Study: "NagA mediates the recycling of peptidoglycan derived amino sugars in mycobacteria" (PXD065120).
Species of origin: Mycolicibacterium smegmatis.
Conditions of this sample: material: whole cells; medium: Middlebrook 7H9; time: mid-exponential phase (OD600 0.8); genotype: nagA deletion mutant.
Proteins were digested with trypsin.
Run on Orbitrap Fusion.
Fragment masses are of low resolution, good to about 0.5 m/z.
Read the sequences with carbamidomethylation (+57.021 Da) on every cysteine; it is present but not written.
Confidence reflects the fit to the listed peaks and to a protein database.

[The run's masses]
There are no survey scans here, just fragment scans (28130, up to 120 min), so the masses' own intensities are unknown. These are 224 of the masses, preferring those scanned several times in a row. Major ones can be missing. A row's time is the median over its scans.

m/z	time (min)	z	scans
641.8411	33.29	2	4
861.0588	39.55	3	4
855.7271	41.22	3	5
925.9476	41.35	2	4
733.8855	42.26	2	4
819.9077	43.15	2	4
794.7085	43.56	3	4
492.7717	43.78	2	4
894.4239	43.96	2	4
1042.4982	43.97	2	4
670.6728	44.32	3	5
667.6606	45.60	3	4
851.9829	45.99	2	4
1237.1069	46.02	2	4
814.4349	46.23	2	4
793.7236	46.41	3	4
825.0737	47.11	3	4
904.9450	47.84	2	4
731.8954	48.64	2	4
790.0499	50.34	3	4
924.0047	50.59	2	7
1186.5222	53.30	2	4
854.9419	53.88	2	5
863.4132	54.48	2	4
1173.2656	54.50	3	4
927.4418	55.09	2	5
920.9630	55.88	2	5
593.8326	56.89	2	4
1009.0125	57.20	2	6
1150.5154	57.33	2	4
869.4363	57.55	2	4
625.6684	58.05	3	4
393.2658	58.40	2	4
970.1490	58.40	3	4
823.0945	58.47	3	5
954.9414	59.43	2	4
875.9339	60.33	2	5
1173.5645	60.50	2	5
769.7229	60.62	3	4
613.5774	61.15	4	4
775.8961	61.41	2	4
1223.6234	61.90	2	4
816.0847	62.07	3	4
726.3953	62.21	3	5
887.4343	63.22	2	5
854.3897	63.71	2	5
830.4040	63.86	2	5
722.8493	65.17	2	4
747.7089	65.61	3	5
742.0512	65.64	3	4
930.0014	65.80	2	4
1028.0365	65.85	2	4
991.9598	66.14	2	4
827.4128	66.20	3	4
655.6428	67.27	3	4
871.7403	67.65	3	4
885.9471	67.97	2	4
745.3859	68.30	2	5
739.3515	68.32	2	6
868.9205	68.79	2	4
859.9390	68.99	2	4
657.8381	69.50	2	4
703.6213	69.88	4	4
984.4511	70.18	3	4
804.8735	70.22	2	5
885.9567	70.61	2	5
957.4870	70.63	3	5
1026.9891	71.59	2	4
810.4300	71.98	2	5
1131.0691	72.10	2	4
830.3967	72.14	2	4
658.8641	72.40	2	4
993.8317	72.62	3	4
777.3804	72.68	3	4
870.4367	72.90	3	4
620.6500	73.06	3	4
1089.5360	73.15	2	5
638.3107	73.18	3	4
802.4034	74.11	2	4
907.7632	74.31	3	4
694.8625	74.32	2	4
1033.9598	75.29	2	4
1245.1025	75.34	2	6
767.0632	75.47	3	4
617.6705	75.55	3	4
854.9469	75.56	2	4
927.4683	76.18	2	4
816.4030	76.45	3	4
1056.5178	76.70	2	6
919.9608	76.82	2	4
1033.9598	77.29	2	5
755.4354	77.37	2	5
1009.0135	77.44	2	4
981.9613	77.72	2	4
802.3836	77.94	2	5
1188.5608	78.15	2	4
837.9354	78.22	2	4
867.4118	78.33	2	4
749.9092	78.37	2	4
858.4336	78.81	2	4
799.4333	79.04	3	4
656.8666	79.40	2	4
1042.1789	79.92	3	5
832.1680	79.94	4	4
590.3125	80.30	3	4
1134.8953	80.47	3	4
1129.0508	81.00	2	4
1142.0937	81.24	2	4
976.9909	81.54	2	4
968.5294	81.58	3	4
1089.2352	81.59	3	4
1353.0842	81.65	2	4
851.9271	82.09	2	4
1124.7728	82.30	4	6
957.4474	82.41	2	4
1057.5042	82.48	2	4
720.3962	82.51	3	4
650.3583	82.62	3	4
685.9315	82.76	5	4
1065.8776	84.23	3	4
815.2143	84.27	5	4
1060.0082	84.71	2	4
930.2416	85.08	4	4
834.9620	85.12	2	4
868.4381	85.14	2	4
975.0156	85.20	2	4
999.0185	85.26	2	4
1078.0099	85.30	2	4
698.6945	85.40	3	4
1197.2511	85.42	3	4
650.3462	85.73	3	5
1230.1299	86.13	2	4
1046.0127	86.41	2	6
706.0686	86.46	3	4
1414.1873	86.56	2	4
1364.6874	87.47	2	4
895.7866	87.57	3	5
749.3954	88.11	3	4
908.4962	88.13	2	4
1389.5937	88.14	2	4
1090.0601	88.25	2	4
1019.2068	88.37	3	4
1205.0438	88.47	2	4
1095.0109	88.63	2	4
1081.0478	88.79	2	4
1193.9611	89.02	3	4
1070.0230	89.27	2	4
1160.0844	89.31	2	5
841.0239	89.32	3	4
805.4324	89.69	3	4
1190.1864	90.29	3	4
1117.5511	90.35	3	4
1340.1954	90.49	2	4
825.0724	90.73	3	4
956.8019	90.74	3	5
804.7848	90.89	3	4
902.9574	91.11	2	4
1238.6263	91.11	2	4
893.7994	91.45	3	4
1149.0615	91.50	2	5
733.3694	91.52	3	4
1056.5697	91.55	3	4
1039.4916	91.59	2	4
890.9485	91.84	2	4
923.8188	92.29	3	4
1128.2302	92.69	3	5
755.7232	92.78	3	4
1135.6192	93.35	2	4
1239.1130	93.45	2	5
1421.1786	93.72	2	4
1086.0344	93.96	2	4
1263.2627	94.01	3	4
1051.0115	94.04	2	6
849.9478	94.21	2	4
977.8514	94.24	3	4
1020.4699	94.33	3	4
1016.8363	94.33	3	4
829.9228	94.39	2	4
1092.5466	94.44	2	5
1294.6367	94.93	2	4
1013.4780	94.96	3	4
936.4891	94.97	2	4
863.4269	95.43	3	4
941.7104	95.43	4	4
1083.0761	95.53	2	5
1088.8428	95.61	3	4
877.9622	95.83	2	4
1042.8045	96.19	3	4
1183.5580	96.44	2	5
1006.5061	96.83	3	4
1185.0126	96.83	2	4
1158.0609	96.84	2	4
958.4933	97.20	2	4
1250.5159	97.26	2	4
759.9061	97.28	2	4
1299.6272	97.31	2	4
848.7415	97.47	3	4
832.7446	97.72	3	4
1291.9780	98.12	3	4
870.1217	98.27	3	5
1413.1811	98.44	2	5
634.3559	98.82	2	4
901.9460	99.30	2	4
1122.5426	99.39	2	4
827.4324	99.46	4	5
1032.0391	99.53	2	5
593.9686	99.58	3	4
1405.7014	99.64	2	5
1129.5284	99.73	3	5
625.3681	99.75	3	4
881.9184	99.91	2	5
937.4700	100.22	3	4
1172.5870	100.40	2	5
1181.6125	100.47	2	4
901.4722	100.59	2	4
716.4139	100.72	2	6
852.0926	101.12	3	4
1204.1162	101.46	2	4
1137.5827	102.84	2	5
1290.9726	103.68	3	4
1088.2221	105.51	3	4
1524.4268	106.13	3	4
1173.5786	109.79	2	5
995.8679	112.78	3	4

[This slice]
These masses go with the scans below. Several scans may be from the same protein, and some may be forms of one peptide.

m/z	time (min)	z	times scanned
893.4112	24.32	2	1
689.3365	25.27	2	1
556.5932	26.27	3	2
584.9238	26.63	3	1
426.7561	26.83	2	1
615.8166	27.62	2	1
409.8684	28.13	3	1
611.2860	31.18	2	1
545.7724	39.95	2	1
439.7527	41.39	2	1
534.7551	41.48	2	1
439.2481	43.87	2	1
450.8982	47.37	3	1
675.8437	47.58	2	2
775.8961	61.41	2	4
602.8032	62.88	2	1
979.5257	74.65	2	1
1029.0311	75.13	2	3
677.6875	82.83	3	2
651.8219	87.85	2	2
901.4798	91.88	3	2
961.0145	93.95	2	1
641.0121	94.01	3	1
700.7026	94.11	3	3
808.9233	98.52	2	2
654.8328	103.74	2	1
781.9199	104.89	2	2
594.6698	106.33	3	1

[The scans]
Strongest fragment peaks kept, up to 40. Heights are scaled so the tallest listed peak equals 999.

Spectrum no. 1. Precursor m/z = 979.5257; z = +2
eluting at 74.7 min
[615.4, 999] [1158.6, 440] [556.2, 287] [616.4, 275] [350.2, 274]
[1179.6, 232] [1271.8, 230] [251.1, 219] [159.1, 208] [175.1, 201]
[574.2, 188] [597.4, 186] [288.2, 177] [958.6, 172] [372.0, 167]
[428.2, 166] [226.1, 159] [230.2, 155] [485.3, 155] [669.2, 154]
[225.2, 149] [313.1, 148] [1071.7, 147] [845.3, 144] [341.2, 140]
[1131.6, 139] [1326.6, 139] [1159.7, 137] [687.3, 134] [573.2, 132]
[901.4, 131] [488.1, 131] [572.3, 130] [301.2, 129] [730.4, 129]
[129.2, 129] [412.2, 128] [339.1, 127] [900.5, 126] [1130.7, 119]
Fragment matches: y6 615.4, y11 1158.6, b7-H2O 556.2, y6+i 616.4, y12 1271.8, b2 159.1, b7 574.2, y6-H2O 597.4, y9 958.6, b5-H2O 428.2, b3 230.2, b8-H2O 669.2, b4-H2O 313.1, y10 1071.7, y8 845.3, y11+i 1159.7, b8 687.3, y3-H2O 301.2, y7 730.4, y1-H2O 129.2, y18(2+) 900.5
Sequences that fit:
1) SAATDAGLISLLDDPKATAK: confident
Source protein: Tryptophan--tRNA ligase (trpS, A0QSZ6)

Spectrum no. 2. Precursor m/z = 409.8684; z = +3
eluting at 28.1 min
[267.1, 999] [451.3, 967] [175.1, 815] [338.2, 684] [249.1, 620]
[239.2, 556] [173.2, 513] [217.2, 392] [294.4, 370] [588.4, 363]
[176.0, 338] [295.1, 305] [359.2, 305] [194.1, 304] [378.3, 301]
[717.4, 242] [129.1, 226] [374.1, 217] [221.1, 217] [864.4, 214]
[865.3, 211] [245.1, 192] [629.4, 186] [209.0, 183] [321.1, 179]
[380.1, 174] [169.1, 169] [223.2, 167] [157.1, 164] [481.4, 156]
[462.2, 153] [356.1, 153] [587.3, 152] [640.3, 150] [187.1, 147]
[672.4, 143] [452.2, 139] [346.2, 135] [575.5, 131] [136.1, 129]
Fragment matches: b2 267.1, y3 451.3, y1 175.1, y2 338.2, b2-H2O 249.1, a2 239.2, y4 588.4, y4(2+) 295.1, y5(2+) 359.2, y5 717.4, y6 864.4, y1-H2O 157.1, y7(2+) 481.4, b5 640.3, y3+i 452.2, b3-H2O 346.2, Imm-Y 136.1
Sequences that fit:
1) HEPFEHIYR: confident
Source protein: Acyl-CoA dehydrogenase (MSMEI_2025, I7G5M9)

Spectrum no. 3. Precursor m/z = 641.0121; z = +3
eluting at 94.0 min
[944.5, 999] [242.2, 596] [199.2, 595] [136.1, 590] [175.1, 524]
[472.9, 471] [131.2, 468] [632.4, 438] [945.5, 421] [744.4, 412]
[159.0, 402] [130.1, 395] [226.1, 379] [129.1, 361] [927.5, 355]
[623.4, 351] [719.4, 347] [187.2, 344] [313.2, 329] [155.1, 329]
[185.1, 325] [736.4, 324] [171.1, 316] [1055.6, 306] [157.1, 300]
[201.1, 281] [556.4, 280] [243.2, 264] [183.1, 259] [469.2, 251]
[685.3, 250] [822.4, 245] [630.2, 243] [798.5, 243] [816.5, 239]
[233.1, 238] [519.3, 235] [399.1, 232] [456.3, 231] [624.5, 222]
Fragment matches: y8 944.5, b2 242.2, Imm-Y 136.1, y8(2+) 472.9, y5 632.4, y8+i 945.5, y1-H2O 129.1, y6 719.4, b13-H2O(2+) or b13-NH3(2+) 685.3, b6 630.2
Sequences that fit:
1) LQPGSFYALPQSPQLFK: probable
Source protein: Aspartate--tRNA(Asp/Asn) ligase (aspS, A0QWN3)

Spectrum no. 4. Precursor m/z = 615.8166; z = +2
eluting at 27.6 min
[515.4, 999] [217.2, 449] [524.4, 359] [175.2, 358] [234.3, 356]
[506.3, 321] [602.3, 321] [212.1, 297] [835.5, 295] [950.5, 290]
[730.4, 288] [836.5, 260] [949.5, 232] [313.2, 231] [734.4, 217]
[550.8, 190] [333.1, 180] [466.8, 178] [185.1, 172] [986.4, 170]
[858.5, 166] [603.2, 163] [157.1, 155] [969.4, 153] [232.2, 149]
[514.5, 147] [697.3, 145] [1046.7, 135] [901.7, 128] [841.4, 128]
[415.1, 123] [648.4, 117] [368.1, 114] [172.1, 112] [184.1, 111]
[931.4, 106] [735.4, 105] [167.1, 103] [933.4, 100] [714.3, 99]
Fragment matches: a2 217.2, y1 175.2, y6 602.3, y7 730.4, y10(2+) 550.8, y9 986.4, y8 858.5, y6+i 603.2, y1-H2O 157.1, y2 232.2, y8-NH3 841.4
Sequences that fit:
1) MIQQQGAEIGR: confident
Source protein: Thioredoxin-like fold domain-containing protein (MSMEI_1180, I7G3A8)

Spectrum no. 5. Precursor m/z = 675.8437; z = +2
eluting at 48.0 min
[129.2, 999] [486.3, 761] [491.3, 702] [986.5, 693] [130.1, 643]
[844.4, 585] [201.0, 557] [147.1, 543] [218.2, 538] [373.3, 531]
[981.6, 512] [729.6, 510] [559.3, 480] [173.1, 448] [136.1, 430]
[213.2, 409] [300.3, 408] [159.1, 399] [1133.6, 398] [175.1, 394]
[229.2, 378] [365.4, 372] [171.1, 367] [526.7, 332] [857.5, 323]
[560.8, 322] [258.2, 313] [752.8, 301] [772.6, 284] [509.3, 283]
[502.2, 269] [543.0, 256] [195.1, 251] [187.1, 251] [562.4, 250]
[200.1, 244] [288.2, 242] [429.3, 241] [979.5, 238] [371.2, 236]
Fragment matches: a1 or y1-H2O 129.2, b4 486.3, b8 986.5, y1 147.1, y2 218.2, Imm-W 159.1, b9 1133.6, y3 365.4, b7 857.5, b2 258.2, y2-H2O 200.1, b7(2+) 429.3, b3 371.2
Sequences that fit:
1) RTLDGWQEFAK: confident
Source protein: Aspartate--tRNA(Asp/Asn) ligase (aspS, A0QWN3)

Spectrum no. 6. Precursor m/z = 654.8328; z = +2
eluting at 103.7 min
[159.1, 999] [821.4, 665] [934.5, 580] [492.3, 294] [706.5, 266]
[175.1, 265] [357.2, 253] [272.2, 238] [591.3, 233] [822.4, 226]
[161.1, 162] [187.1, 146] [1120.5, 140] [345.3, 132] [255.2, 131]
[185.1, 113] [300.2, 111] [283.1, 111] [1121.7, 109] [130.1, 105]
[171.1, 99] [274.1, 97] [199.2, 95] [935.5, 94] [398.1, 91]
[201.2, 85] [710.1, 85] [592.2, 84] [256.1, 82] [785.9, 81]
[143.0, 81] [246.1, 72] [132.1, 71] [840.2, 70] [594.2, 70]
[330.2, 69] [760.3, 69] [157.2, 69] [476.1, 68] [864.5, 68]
Fragment matches: Imm-W 159.1, y7 821.4, y8 934.5, y4 492.3, y6 706.5, y1 175.1, b3-H2O 357.2, y5 591.3, y7+i 822.4, a2 161.1, y9 1120.5, y3 345.3, b2-H2O 171.1, y2 274.1, y8+i 935.5, y5+i 592.2, y1-H2O 157.2
Sequences that fit:
1) TSWLDDVFAVR: confident
Source protein: Photosystem I assembly BtpA (MSMEI_3035, I7GAI3)

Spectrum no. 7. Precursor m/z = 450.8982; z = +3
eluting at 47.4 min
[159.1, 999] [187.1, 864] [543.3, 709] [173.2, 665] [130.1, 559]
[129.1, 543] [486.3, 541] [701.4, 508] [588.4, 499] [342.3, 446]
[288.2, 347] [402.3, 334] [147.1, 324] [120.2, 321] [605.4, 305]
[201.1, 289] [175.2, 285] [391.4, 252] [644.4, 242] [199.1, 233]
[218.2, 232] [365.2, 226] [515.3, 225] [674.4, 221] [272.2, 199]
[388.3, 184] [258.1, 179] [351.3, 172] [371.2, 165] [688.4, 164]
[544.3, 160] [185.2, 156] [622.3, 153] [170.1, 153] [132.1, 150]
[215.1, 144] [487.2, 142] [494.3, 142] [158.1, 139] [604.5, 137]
Same neutral mass as scan 5, in a different charge state. Recurring here: scan 5's b2, b3, b4, y1 and y2.
Fragment matches: Imm-W 159.1, b5 543.3, b2(2+) or y1-NH3 130.1, a1 or y1-H2O 129.1, b4 486.3, y1 147.1, Imm-F 120.2, y2 218.2, y3 or b6(2+) 365.2, b5(2+) 272.2, b2 258.1, b3 371.2, b5+i 544.3, y5 622.3, b4+i 487.2, y4 494.3
Sequences that fit:
1) RTLDGWQEFAK: confident
Source protein: Aspartate--tRNA(Asp/Asn) ligase (aspS, A0QWN3)

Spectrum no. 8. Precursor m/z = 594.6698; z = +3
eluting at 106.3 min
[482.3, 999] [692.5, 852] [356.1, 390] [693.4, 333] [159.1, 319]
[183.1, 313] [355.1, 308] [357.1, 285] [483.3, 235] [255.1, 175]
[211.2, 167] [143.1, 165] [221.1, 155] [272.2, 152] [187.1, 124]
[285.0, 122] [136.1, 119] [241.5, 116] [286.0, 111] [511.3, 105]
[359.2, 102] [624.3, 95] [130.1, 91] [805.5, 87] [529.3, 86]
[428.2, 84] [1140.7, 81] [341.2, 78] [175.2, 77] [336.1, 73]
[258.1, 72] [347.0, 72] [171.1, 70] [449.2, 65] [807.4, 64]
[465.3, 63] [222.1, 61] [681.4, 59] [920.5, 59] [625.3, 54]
Fragment matches: y4 482.3, y6 692.5, y6+i 693.4, Imm-W 159.1, y4+i 483.3, y2-NH3 255.1, a2 143.1, y2 272.2, Imm-Y 136.1, b5-H2O 511.3, b6-H2O 624.3, y7 805.5, b5 529.3, b4 428.2, y10 1140.7, y1 175.2, y6(2+) 347.0, b2 171.1, y4-NH3 465.3, b7-H2O 681.4, y8 920.5
Sequences that fit:
1) AVWATIGYDLPLPLPR: confident
Source protein: Aspartate--tRNA(Asp/Asn) ligase (aspS, A0QWN3)

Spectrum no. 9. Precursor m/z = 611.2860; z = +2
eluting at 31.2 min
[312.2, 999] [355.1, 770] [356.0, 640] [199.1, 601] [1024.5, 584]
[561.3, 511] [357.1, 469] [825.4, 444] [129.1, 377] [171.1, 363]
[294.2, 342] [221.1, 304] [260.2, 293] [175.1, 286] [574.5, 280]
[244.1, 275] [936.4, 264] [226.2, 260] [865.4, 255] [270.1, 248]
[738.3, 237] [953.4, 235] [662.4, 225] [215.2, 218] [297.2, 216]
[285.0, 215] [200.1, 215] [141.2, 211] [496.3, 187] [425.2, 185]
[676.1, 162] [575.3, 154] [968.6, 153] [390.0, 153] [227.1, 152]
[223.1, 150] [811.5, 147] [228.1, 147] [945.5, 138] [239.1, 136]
Fragment matches: y2 312.2, y2-H2O 294.2, y1 175.1, b2 244.1, b2-H2O 226.2, y6 865.4
Sequences that fit:
1) ENIQYFDHR: confident
Source protein: Acyl-CoA dehydrogenase (MSMEI_2025, I7G5M9)

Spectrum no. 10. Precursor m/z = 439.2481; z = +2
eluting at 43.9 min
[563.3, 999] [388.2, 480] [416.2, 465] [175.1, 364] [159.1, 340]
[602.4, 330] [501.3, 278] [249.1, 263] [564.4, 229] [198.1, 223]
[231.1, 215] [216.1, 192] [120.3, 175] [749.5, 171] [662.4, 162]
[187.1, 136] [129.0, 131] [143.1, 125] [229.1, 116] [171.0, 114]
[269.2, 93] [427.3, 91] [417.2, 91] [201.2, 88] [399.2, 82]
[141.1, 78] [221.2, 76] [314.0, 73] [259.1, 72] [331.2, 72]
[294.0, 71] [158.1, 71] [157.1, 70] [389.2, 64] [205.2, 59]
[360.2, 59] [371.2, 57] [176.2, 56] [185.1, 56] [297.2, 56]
Fragment matches: y5 563.3, y4 416.2, y1 175.1, b6-H2O 501.3, y5+i 564.4, b3-H2O 198.1, b3 216.1, y7 749.5, y6 662.4, b2 129.0, y2-NH3 229.1, y4+i 417.2, y4-NH3 399.2, y1-NH3 158.1, y1-H2O 157.1, b4-H2O 297.2
Sequences that fit:
1) GASVFGIAR: confident
Source protein: Short-chain dehydrogenase/reductase SDR (MSMEI_4257, I7FPS4)

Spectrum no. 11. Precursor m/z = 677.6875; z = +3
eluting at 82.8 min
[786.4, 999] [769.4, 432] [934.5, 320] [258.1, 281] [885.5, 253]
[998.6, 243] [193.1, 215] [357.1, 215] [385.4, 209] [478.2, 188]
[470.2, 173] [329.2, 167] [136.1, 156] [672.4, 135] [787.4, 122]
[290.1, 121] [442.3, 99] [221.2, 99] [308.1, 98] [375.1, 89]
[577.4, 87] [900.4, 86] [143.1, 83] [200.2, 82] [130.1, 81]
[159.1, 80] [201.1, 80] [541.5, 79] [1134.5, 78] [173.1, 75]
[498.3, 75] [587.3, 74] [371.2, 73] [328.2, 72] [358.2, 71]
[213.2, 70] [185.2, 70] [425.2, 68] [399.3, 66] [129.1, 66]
Fragment matches: y8 769.4, b3-H2O 357.1, y8(2+) 385.4, y4-NH3 470.2, Imm-Y 136.1, y7 672.4, y6(2+) 308.1, b3 375.1, y9 900.4
Sequences that fit:
1) VFQAPYVGAVVMPGGASQPR: probable
Source protein: Aspartate--tRNA(Asp/Asn) ligase (aspS, A0QWN3)

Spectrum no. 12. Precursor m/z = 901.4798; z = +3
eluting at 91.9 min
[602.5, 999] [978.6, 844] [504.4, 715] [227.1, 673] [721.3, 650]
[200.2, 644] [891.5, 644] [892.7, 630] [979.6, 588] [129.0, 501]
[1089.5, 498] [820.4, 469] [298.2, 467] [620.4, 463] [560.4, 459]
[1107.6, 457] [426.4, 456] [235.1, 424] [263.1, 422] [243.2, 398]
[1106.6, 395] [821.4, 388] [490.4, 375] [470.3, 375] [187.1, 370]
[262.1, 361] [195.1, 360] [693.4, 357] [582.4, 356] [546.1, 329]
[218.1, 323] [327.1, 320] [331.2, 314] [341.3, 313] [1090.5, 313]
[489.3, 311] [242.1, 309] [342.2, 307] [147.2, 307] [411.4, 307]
Fragment matches: y10 978.6, y7 721.3, y9 891.5, y10+i 979.6, y8 820.4, y6 620.4, b5 560.4, y22(2+) 1107.6, a2 235.1, b2 263.1, y11 1106.6, y2 262.1, b4 489.3, y1 147.2
Sequences that fit:
1) FDPEAKPGISNLLTIQSAVTGTTVDK: probable
Source protein: Tryptophan--tRNA ligase (trpS, A0QSZ6)

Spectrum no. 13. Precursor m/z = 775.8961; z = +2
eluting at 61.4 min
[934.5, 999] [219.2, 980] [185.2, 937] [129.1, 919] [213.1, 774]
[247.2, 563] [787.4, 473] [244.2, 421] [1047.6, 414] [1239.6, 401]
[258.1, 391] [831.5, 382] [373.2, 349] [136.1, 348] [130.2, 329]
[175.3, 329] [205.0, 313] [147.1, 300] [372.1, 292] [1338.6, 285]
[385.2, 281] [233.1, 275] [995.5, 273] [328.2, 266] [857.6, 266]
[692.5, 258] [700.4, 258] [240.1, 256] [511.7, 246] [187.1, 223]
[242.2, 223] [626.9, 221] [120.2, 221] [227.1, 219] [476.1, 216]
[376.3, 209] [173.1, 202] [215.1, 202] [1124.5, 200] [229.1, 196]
Fragment matches: y8 934.5, a2 219.2, y1-H2O 129.1, b2 247.2, y7 787.4, y2 244.2, y9 1047.6, y1 147.1, y3 372.1, y7-H2O(2+) 385.2, y6 700.4, y2-NH3 227.1, a4 476.1, b3 376.3, b2-H2O 229.1
Sequences that fit:
1) FVEQIFSAEQQPK: confident
Source protein: Thioredoxin-like fold domain-containing protein (MSMEI_1180, I7G3A8)

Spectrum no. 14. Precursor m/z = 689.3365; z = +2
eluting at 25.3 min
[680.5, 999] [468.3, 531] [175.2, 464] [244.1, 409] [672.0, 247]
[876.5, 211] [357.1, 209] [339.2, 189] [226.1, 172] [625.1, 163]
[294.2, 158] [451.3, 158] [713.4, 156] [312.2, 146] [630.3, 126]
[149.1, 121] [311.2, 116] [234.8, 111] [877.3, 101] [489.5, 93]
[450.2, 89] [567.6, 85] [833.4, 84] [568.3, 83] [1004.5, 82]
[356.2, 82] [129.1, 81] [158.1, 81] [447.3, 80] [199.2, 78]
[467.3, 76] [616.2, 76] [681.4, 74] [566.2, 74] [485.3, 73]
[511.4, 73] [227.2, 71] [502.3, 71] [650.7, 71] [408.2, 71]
Relative to scan 9, this peptide measures about 156.10 Da heavier. The peaks in common include that scan's b2 and y1. Moved by the same mass: scan 9's y2 to 468.3 (y3 here).
Fragment matches: parent-H2O(2+) 680.5, y3 468.3, y1 175.2, b2 244.1, y6-NH3 876.5, b3 357.1, b3-H2O 339.2, b2-H2O 226.1, y9(2+) 625.1, y3-NH3 451.3, y5-NH3 713.4, b5-H2O 630.3, y6-NH3+i 877.3, y3-H2O 450.2, y8(2+) 568.3, y7-NH3 1004.5, y1-NH3 158.1, y6(2+) 447.3, b4-H2O 467.3, y4-NH3 566.2, b4 485.3, y7(2+) 511.4, y7-H2O(2+) 502.3
Sequences that fit:
1) ENIQYFDHRR: confident
Source protein: Acyl-CoA dehydrogenase (MSMEI_2025, I7G5M9)

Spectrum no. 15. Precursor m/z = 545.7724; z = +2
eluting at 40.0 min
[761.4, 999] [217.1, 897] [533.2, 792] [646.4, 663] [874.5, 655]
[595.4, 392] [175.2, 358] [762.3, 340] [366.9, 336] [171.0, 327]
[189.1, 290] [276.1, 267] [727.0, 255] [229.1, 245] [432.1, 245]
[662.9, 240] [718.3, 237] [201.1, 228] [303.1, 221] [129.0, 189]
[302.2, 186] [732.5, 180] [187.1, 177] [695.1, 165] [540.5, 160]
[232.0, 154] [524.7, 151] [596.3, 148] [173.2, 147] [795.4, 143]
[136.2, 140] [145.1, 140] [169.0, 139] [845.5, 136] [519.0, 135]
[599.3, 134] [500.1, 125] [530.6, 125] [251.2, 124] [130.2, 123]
Fragment matches: y7 761.4, b2 217.1, y5 533.2, y6 646.4, y8 874.5, y1 175.2, y7+i 762.3, a2 189.1, y4 432.1, y3 303.1, a3 302.2, y2 232.0
Sequences that fit:
1) TDLDLTEAGR: confident
Source protein: Phosphoglycerate mutase family protein (MSMEG_1926, A0QTQ4)

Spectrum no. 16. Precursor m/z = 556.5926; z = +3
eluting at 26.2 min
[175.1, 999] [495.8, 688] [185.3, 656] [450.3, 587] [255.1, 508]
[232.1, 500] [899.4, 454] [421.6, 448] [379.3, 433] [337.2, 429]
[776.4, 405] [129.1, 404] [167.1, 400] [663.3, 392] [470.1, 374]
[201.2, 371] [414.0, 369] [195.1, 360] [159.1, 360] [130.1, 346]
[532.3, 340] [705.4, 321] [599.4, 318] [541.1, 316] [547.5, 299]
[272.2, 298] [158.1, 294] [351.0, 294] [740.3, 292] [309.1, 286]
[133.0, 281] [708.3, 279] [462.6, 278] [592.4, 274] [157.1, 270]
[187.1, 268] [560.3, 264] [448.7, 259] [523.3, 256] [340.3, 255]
Fragment matches: y1 175.1, y2 232.1, y8(2+) 421.6, a2 167.1, y4 470.1, b7(2+) 414.0, b2 195.1, Imm-W 159.1, b6 740.3, y1-H2O 157.1
Sequences that fit:
1) HGETEWSASGRHTGR: likely
Source protein: Phosphoglycerate mutase family protein (MSMEG_1926, A0QTQ4), if the peptide is right

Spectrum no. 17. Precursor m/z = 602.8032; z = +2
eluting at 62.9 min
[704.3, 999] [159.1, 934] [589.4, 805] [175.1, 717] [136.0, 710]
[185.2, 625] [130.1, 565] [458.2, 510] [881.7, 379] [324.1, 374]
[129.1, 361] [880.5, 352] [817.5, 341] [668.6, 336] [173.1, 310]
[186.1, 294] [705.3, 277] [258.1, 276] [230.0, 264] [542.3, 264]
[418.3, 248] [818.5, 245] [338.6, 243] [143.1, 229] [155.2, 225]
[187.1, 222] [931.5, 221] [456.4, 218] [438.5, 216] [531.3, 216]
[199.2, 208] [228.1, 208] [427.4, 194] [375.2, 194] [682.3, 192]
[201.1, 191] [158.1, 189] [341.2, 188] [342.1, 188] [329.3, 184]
Fragment matches: y6 704.3, y5 589.4, y1 175.1, y4 458.2, y7 817.5, b2 173.1, y6+i 705.3, b2-H2O 155.2, y8 931.5, y1-NH3 158.1
Sequences that fit:
1) DGTNLDMAVIR: confident
Source protein: Acyl-CoA dehydrogenase (MSMEI_2025, I7G5M9)

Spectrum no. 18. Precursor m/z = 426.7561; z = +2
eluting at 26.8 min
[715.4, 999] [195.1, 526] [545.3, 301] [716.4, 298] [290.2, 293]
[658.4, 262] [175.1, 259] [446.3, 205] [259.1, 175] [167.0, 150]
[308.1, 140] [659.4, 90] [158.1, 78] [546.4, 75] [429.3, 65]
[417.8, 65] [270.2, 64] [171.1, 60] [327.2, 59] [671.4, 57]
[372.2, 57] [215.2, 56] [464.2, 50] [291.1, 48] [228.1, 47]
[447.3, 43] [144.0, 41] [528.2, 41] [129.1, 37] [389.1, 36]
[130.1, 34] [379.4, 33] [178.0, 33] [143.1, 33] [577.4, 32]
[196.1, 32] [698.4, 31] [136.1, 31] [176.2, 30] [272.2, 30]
Fragment matches: y7 715.4, b2 195.1, y5 545.3, y7+i 716.4, b3-H2O 290.2, y6 658.4, y1 175.1, y4 446.3, y2-NH3 259.1, a2 167.0, b3 308.1, y6+i 659.4, y1-NH3 158.1, y5+i 546.4, y4-NH3 429.3, parent-H2O(2+) 417.8, y3-NH3 372.2, b5 464.2, y4+i 447.3, y5-NH3 528.2, b6 577.4, y7-NH3 698.4
Sequences that fit:
1) HGLVGLTR: confident
Source protein: Short-chain dehydrogenase/reductase SDR (MSMEI_4257, I7FPS4)

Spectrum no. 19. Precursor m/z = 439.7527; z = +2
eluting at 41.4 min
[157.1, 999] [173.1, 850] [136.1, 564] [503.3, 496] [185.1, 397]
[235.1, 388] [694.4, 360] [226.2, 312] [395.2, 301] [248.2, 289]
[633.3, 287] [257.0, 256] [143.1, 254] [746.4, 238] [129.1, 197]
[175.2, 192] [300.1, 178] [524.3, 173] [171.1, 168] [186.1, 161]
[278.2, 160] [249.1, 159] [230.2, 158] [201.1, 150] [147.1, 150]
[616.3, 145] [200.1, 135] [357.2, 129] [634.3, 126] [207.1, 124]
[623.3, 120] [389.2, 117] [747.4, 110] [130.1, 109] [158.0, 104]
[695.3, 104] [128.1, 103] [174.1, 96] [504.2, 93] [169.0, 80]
Fragment matches: a2 157.1, b2 185.1, y6 694.4, y3 395.2, y2 248.2, y1-H2O 129.1, y4 524.3, y2-H2O 230.2, y1 147.1, y5 623.3, y6+i 695.3
Sequences that fit:
1) ALAVEFTK: confident
Source protein: Short-chain dehydrogenase/reductase SDR (MSMEI_4257, I7FPS4)

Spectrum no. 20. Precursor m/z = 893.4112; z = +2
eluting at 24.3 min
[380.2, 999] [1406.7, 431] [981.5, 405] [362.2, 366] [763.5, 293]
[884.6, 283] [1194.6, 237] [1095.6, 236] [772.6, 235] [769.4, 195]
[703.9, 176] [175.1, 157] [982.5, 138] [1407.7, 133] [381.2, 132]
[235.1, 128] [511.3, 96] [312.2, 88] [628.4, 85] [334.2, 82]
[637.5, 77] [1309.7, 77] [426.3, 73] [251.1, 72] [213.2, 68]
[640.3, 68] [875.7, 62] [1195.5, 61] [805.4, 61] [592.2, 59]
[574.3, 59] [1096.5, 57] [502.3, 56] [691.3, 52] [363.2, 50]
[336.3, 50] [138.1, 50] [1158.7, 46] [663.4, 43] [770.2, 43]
Fragment matches: b3 380.2, y12 1406.7, y8 981.5, b3-H2O 362.2, y13-H2O(2+) 763.5, parent-H2O(2+) 884.6, y10 1194.6, y9 1095.6, y13(2+) 772.6, y6 769.4, y12(2+) 703.9, y1 175.1, y8+i 982.5, y12+i 1407.7, b3+i 381.2, y4 511.3, y2 312.2, y11 1309.7, y5 640.3, y10+i 1195.5, b7 805.4, b5 592.2, b5-H2O 574.3, y9+i 1096.5, b6 691.3, a6 663.4, y6+i 770.2
Sequences that fit:
1) ELHPDVNPDEEAQHR: confident
Source protein: Chaperone protein DnaJ (dnaJ2, I7GCC0)

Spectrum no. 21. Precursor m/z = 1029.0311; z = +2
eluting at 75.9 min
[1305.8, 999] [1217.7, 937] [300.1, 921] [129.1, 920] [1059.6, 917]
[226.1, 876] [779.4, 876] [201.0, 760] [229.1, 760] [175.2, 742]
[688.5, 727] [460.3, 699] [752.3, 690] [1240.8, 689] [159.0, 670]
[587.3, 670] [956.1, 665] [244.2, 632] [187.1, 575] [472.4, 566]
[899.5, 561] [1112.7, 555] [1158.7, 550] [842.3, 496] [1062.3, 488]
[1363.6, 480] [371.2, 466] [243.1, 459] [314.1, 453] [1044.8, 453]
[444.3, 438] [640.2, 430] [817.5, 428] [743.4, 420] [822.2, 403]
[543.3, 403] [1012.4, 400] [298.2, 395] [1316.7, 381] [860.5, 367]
Fragment matches: y11 1305.8, b3 300.1, y9 1059.6, y13(2+) 779.4, y1 175.2, y6 688.5, b7 752.3, b11 1240.8, a2 159.0, y5 587.3, b2 187.1, b8 899.5, y10 1158.7, b4 371.2, y7 817.5
Sequences that fit:
1) SVLAEHDFVEIETPTLTR: confident
Source protein: Aspartate--tRNA(Asp/Asn) ligase (aspS, A0QWN3)

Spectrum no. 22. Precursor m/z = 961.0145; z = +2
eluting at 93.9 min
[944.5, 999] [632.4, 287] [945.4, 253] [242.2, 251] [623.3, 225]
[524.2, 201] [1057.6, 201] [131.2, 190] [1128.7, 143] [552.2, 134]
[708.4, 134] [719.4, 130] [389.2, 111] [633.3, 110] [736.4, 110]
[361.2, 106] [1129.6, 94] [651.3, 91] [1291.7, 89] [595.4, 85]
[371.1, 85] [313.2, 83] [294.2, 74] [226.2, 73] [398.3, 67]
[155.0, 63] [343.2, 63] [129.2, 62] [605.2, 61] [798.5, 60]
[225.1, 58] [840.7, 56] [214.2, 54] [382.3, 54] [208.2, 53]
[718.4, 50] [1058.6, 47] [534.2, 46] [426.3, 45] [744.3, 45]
Same neutral mass as scan 3, at another charge and at about the same time. Shared peaks include that scan's b2, y5, y6 and y8.
Fragment matches: y8 944.5, y5 632.4, y8+i 945.4, b2 242.2, y9 1057.6, y10 1128.7, y6 719.4, y5+i 633.3, y10+i 1129.6, y11 1291.7, y2 294.2, y1-H2O 129.2, b2-NH3 225.1, y15(2+) 840.7, a2 214.2, y9+i 1058.6
Sequences that fit:
1) LQPGSFYALPQSPQLFK: confident
Source protein: Aspartate--tRNA(Asp/Asn) ligase (aspS, A0QWN3)

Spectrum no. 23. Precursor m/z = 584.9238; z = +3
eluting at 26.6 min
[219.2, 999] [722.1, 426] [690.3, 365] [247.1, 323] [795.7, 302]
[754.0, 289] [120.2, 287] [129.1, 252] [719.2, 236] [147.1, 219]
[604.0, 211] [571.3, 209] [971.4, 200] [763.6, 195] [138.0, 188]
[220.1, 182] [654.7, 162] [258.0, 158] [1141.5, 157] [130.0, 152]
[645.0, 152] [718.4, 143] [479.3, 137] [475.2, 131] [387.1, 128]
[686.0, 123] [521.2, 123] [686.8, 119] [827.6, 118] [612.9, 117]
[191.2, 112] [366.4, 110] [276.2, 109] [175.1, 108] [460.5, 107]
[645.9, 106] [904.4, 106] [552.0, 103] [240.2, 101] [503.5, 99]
Fragment matches: a2 219.2, b2 247.1, y13(2+) 754.0, Imm-F 120.2, y1-H2O 129.1, y6 719.2, y1 147.1, y10(2+) 571.3, y8 971.4, y2-H2O 258.0, y10 1141.5, y11(2+) 645.0, y12(2+) 718.4, y12(3+) 479.3, y4 475.2, y3-NH3 387.1, y14(2+) 827.6, y2 276.2, y14(3+) 552.0
Sequences that fit:
1) VFAM[Oxidation]M[Oxidation]GIDHDEAQEK: confident
Source protein: Aspartate--tRNA(Asp/Asn) ligase (aspS, A0QWN3)

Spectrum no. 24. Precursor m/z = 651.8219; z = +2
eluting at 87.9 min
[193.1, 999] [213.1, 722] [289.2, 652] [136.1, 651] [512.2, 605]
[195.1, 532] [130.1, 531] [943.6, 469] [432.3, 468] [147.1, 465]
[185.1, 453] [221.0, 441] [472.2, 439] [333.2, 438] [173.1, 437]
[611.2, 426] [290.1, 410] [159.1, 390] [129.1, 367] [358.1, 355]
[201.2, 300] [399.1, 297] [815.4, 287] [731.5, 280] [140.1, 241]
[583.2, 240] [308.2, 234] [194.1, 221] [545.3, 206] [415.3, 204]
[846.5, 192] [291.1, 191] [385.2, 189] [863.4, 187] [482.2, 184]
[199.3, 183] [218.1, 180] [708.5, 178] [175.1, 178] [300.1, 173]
Fragment matches: b2-H2O 213.1, y7 943.6, y3 432.3, y1 147.1, y2 333.2, Imm-W 159.1, y1-H2O 129.1, y5 731.5, y4 545.3, y3-NH3 415.3, y6 846.5
Sequences that fit:
1) ETEPDWLVWK: confident
Source protein: Phosphoglycerate mutase family protein (MSMEG_1926, A0QTQ4)

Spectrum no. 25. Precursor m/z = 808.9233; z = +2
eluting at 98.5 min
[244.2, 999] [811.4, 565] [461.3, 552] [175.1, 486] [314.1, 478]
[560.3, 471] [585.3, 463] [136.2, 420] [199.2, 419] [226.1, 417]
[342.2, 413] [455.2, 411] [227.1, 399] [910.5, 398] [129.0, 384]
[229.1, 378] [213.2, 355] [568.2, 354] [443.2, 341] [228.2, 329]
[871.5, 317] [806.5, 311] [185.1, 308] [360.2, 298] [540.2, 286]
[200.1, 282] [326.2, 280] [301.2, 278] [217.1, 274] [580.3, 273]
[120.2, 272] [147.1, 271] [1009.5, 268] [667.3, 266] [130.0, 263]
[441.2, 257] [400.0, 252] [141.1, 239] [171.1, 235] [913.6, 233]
Fragment matches: y2 244.2, y7 811.4, b4 461.3, y5 585.3, y2-H2O 226.1, b3-H2O 342.2, y8 910.5, y1-H2O 129.0, b4-H2O 443.2, b7 806.5, b3 360.2, a2 217.1, a5 580.3, y1 147.1, y9 1009.5
Sequences that fit:
1) FPDTFVVPEPMIPK: confident
Source protein: Tryptophan--tRNA ligase (trpS, A0QSZ6)

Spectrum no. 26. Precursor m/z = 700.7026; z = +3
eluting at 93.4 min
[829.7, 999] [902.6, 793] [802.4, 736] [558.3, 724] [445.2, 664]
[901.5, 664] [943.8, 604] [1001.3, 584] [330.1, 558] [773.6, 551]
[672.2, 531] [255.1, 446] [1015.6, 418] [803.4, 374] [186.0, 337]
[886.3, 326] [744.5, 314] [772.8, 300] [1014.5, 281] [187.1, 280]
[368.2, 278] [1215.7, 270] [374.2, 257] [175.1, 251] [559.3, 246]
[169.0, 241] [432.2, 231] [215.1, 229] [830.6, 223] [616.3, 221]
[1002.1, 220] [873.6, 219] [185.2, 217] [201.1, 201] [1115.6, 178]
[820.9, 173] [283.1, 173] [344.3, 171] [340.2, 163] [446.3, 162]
Fragment matches: y16(2+) 829.7, y6 or y11(2+) 558.3, y5 445.2, y18(2+) 943.8, y19(2+) 1001.3, b3 330.1, y13(2+) 672.2, y17(2+) 886.3, y8 744.5, y15(2+) 772.8, y4 374.2, y1 175.1, b2 215.1, y9 873.6, y11 1115.6, y16-NH3(2+) or y16-H2O(2+) 820.9, y5+i 446.3
Sequences that fit:
1) VDDLLSDRAELESVLAAGAR: confident
Source protein: Tryptophan--tRNA ligase (trpS, A0QSZ6)

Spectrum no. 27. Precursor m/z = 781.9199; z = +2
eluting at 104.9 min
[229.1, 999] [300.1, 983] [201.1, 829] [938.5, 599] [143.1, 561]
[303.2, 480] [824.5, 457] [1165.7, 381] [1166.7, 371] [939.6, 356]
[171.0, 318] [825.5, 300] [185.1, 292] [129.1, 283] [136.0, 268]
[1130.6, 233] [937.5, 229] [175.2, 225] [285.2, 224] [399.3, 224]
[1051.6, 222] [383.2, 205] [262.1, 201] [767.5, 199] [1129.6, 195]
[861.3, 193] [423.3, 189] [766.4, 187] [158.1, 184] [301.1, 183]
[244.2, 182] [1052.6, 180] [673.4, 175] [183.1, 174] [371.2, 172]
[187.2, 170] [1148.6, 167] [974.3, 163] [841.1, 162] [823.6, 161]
Fragment matches: b2 229.1, b3 300.1, a2 201.1, y8 937.5, y1 175.2, b4 399.3, y2 262.1, y6 766.4, y1-NH3 158.1, y2-H2O 244.2, a4 371.2, y7 823.6
Sequences that fit:
1) DLAVNLNGPFFLSR: confident
Source protein: Short-chain dehydrogenase/reductase SDR (MSMEI_4257, I7FPS4)

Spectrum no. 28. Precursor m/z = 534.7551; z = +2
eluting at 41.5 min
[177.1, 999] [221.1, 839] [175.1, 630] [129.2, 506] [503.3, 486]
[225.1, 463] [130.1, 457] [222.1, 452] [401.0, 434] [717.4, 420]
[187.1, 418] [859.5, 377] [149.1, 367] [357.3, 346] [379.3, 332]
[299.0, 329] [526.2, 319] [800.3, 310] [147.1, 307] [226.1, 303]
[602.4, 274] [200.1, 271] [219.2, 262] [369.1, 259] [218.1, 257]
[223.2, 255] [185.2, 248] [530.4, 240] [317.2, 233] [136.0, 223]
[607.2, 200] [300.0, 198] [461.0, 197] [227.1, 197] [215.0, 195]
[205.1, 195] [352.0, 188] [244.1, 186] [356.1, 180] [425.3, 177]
Fragment matches: a2 177.1, y1-H2O 129.2, y5 503.3, y7 717.4, b2-H2O 187.1, y1 147.1, y6 602.4, y2-H2O 200.1, y2 218.1, y3 317.2, b2 205.1, b3 352.0
Sequences that fit:
1) GFM[Oxidation]DVADVAK: confident
Source protein: Short-chain dehydrogenase/reductase SDR (MSMEI_4257, I7FPS4)

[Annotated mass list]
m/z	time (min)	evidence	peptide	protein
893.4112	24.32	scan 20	ELHPDVNPDEEAQHR	dnaJ2
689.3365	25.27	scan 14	ENIQYFDHRR	Acyl-CoA dehydrogenase (I7G5M9)
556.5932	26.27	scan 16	HGETEWSASGRHTGR (uncertain)	Phosphoglycerate mutase family protein (A0QTQ4), if the peptide is right
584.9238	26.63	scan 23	VFAM[Oxidation]M[Oxidation]GIDHDEAQEK	aspS
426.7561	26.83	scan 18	HGLVGLTR	Short-chain dehydrogenase/reductase SDR (I7FPS4)
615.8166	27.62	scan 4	MIQQQGAEIGR	Thioredoxin-like fold domain-containing protein (I7G3A8)
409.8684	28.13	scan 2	HEPFEHIYR	Acyl-CoA dehydrogenase (I7G5M9)
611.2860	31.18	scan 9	ENIQYFDHR	Acyl-CoA dehydrogenase (I7G5M9)
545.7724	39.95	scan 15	TDLDLTEAGR	Phosphoglycerate mutase family protein (A0QTQ4)
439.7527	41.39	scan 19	ALAVEFTK	Short-chain dehydrogenase/reductase SDR (I7FPS4)
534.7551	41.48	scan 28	GFM[Oxidation]DVADVAK	Short-chain dehydrogenase/reductase SDR (I7FPS4)
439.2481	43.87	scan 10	GASVFGIAR	Short-chain dehydrogenase/reductase SDR (I7FPS4)
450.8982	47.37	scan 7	RTLDGWQEFAK	aspS
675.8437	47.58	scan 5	RTLDGWQEFAK	aspS
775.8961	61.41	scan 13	FVEQIFSAEQQPK	Thioredoxin-like fold domain-containing protein (I7G3A8)
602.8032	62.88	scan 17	DGTNLDMAVIR	Acyl-CoA dehydrogenase (I7G5M9)
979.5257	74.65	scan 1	SAATDAGLISLLDDPKATAK	trpS
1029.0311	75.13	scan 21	SVLAEHDFVEIETPTLTR	aspS
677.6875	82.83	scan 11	VFQAPYVGAVVMPGGASQPR	aspS
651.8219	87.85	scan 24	ETEPDWLVWK	Phosphoglycerate mutase family protein (A0QTQ4)
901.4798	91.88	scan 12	FDPEAKPGISNLLTIQSAVTGTTVDK	trpS
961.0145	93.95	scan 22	LQPGSFYALPQSPQLFK	aspS
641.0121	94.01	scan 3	LQPGSFYALPQSPQLFK	aspS
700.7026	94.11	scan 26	VDDLLSDRAELESVLAAGAR	trpS
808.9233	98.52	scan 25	FPDTFVVPEPMIPK	trpS
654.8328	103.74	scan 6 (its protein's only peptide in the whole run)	TSWLDDVFAVR	Photosystem I assembly BtpA (I7GAI3) (rests on one peptide)
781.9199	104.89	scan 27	DLAVNLNGPFFLSR	Short-chain dehydrogenase/reductase SDR (I7FPS4)
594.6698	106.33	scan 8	AVWATIGYDLPLPLPR	aspS

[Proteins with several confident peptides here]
- Scans 1, 12, 25 and 26: 4 peptides of Tryptophan--tRNA ligase (trpS, A0QSZ6). These scans cover residues 173-186, 204-223, 238-263 and 295-314 of its 338 residues.
- Scans 2, 9, 14 and 17: 4 peptides of Acyl-CoA dehydrogenase (MSMEI_2025, I7G5M9). These scans cover residues 30-39, 85-95 and 375-383 of its 414 residues.
- Scans 3, 5, 7, 8, 11, 21, 22 and 23: 6 peptides of Aspartate--tRNA(Asp/Asn) ligase (aspS, A0QWN3). These scans cover residues 149-166, 181-197, 253-268, 305-335 and 499-513 of its 598 residues.
- Scans 4 and 13: 2 peptides of Thioredoxin-like fold domain-containing protein (MSMEI_1180, I7G3A8). These scans cover residues 94-104 and 154-166 of its 246 residues.
- Scans 10, 18, 19, 27 and 28: 5 peptides of Short-chain dehydrogenase/reductase SDR (MSMEI_4257, I7FPS4). These scans cover residues 30-38, 106-119, 155-170 and 210-219 of its 246 residues.
- Scans 15 and 24: 2 peptides of Phosphoglycerate mutase family protein (MSMEG_1926, A0QTQ4). These scans cover residues 28-37 and 101-110 of its 203 residues. Scan 16 may belong here too.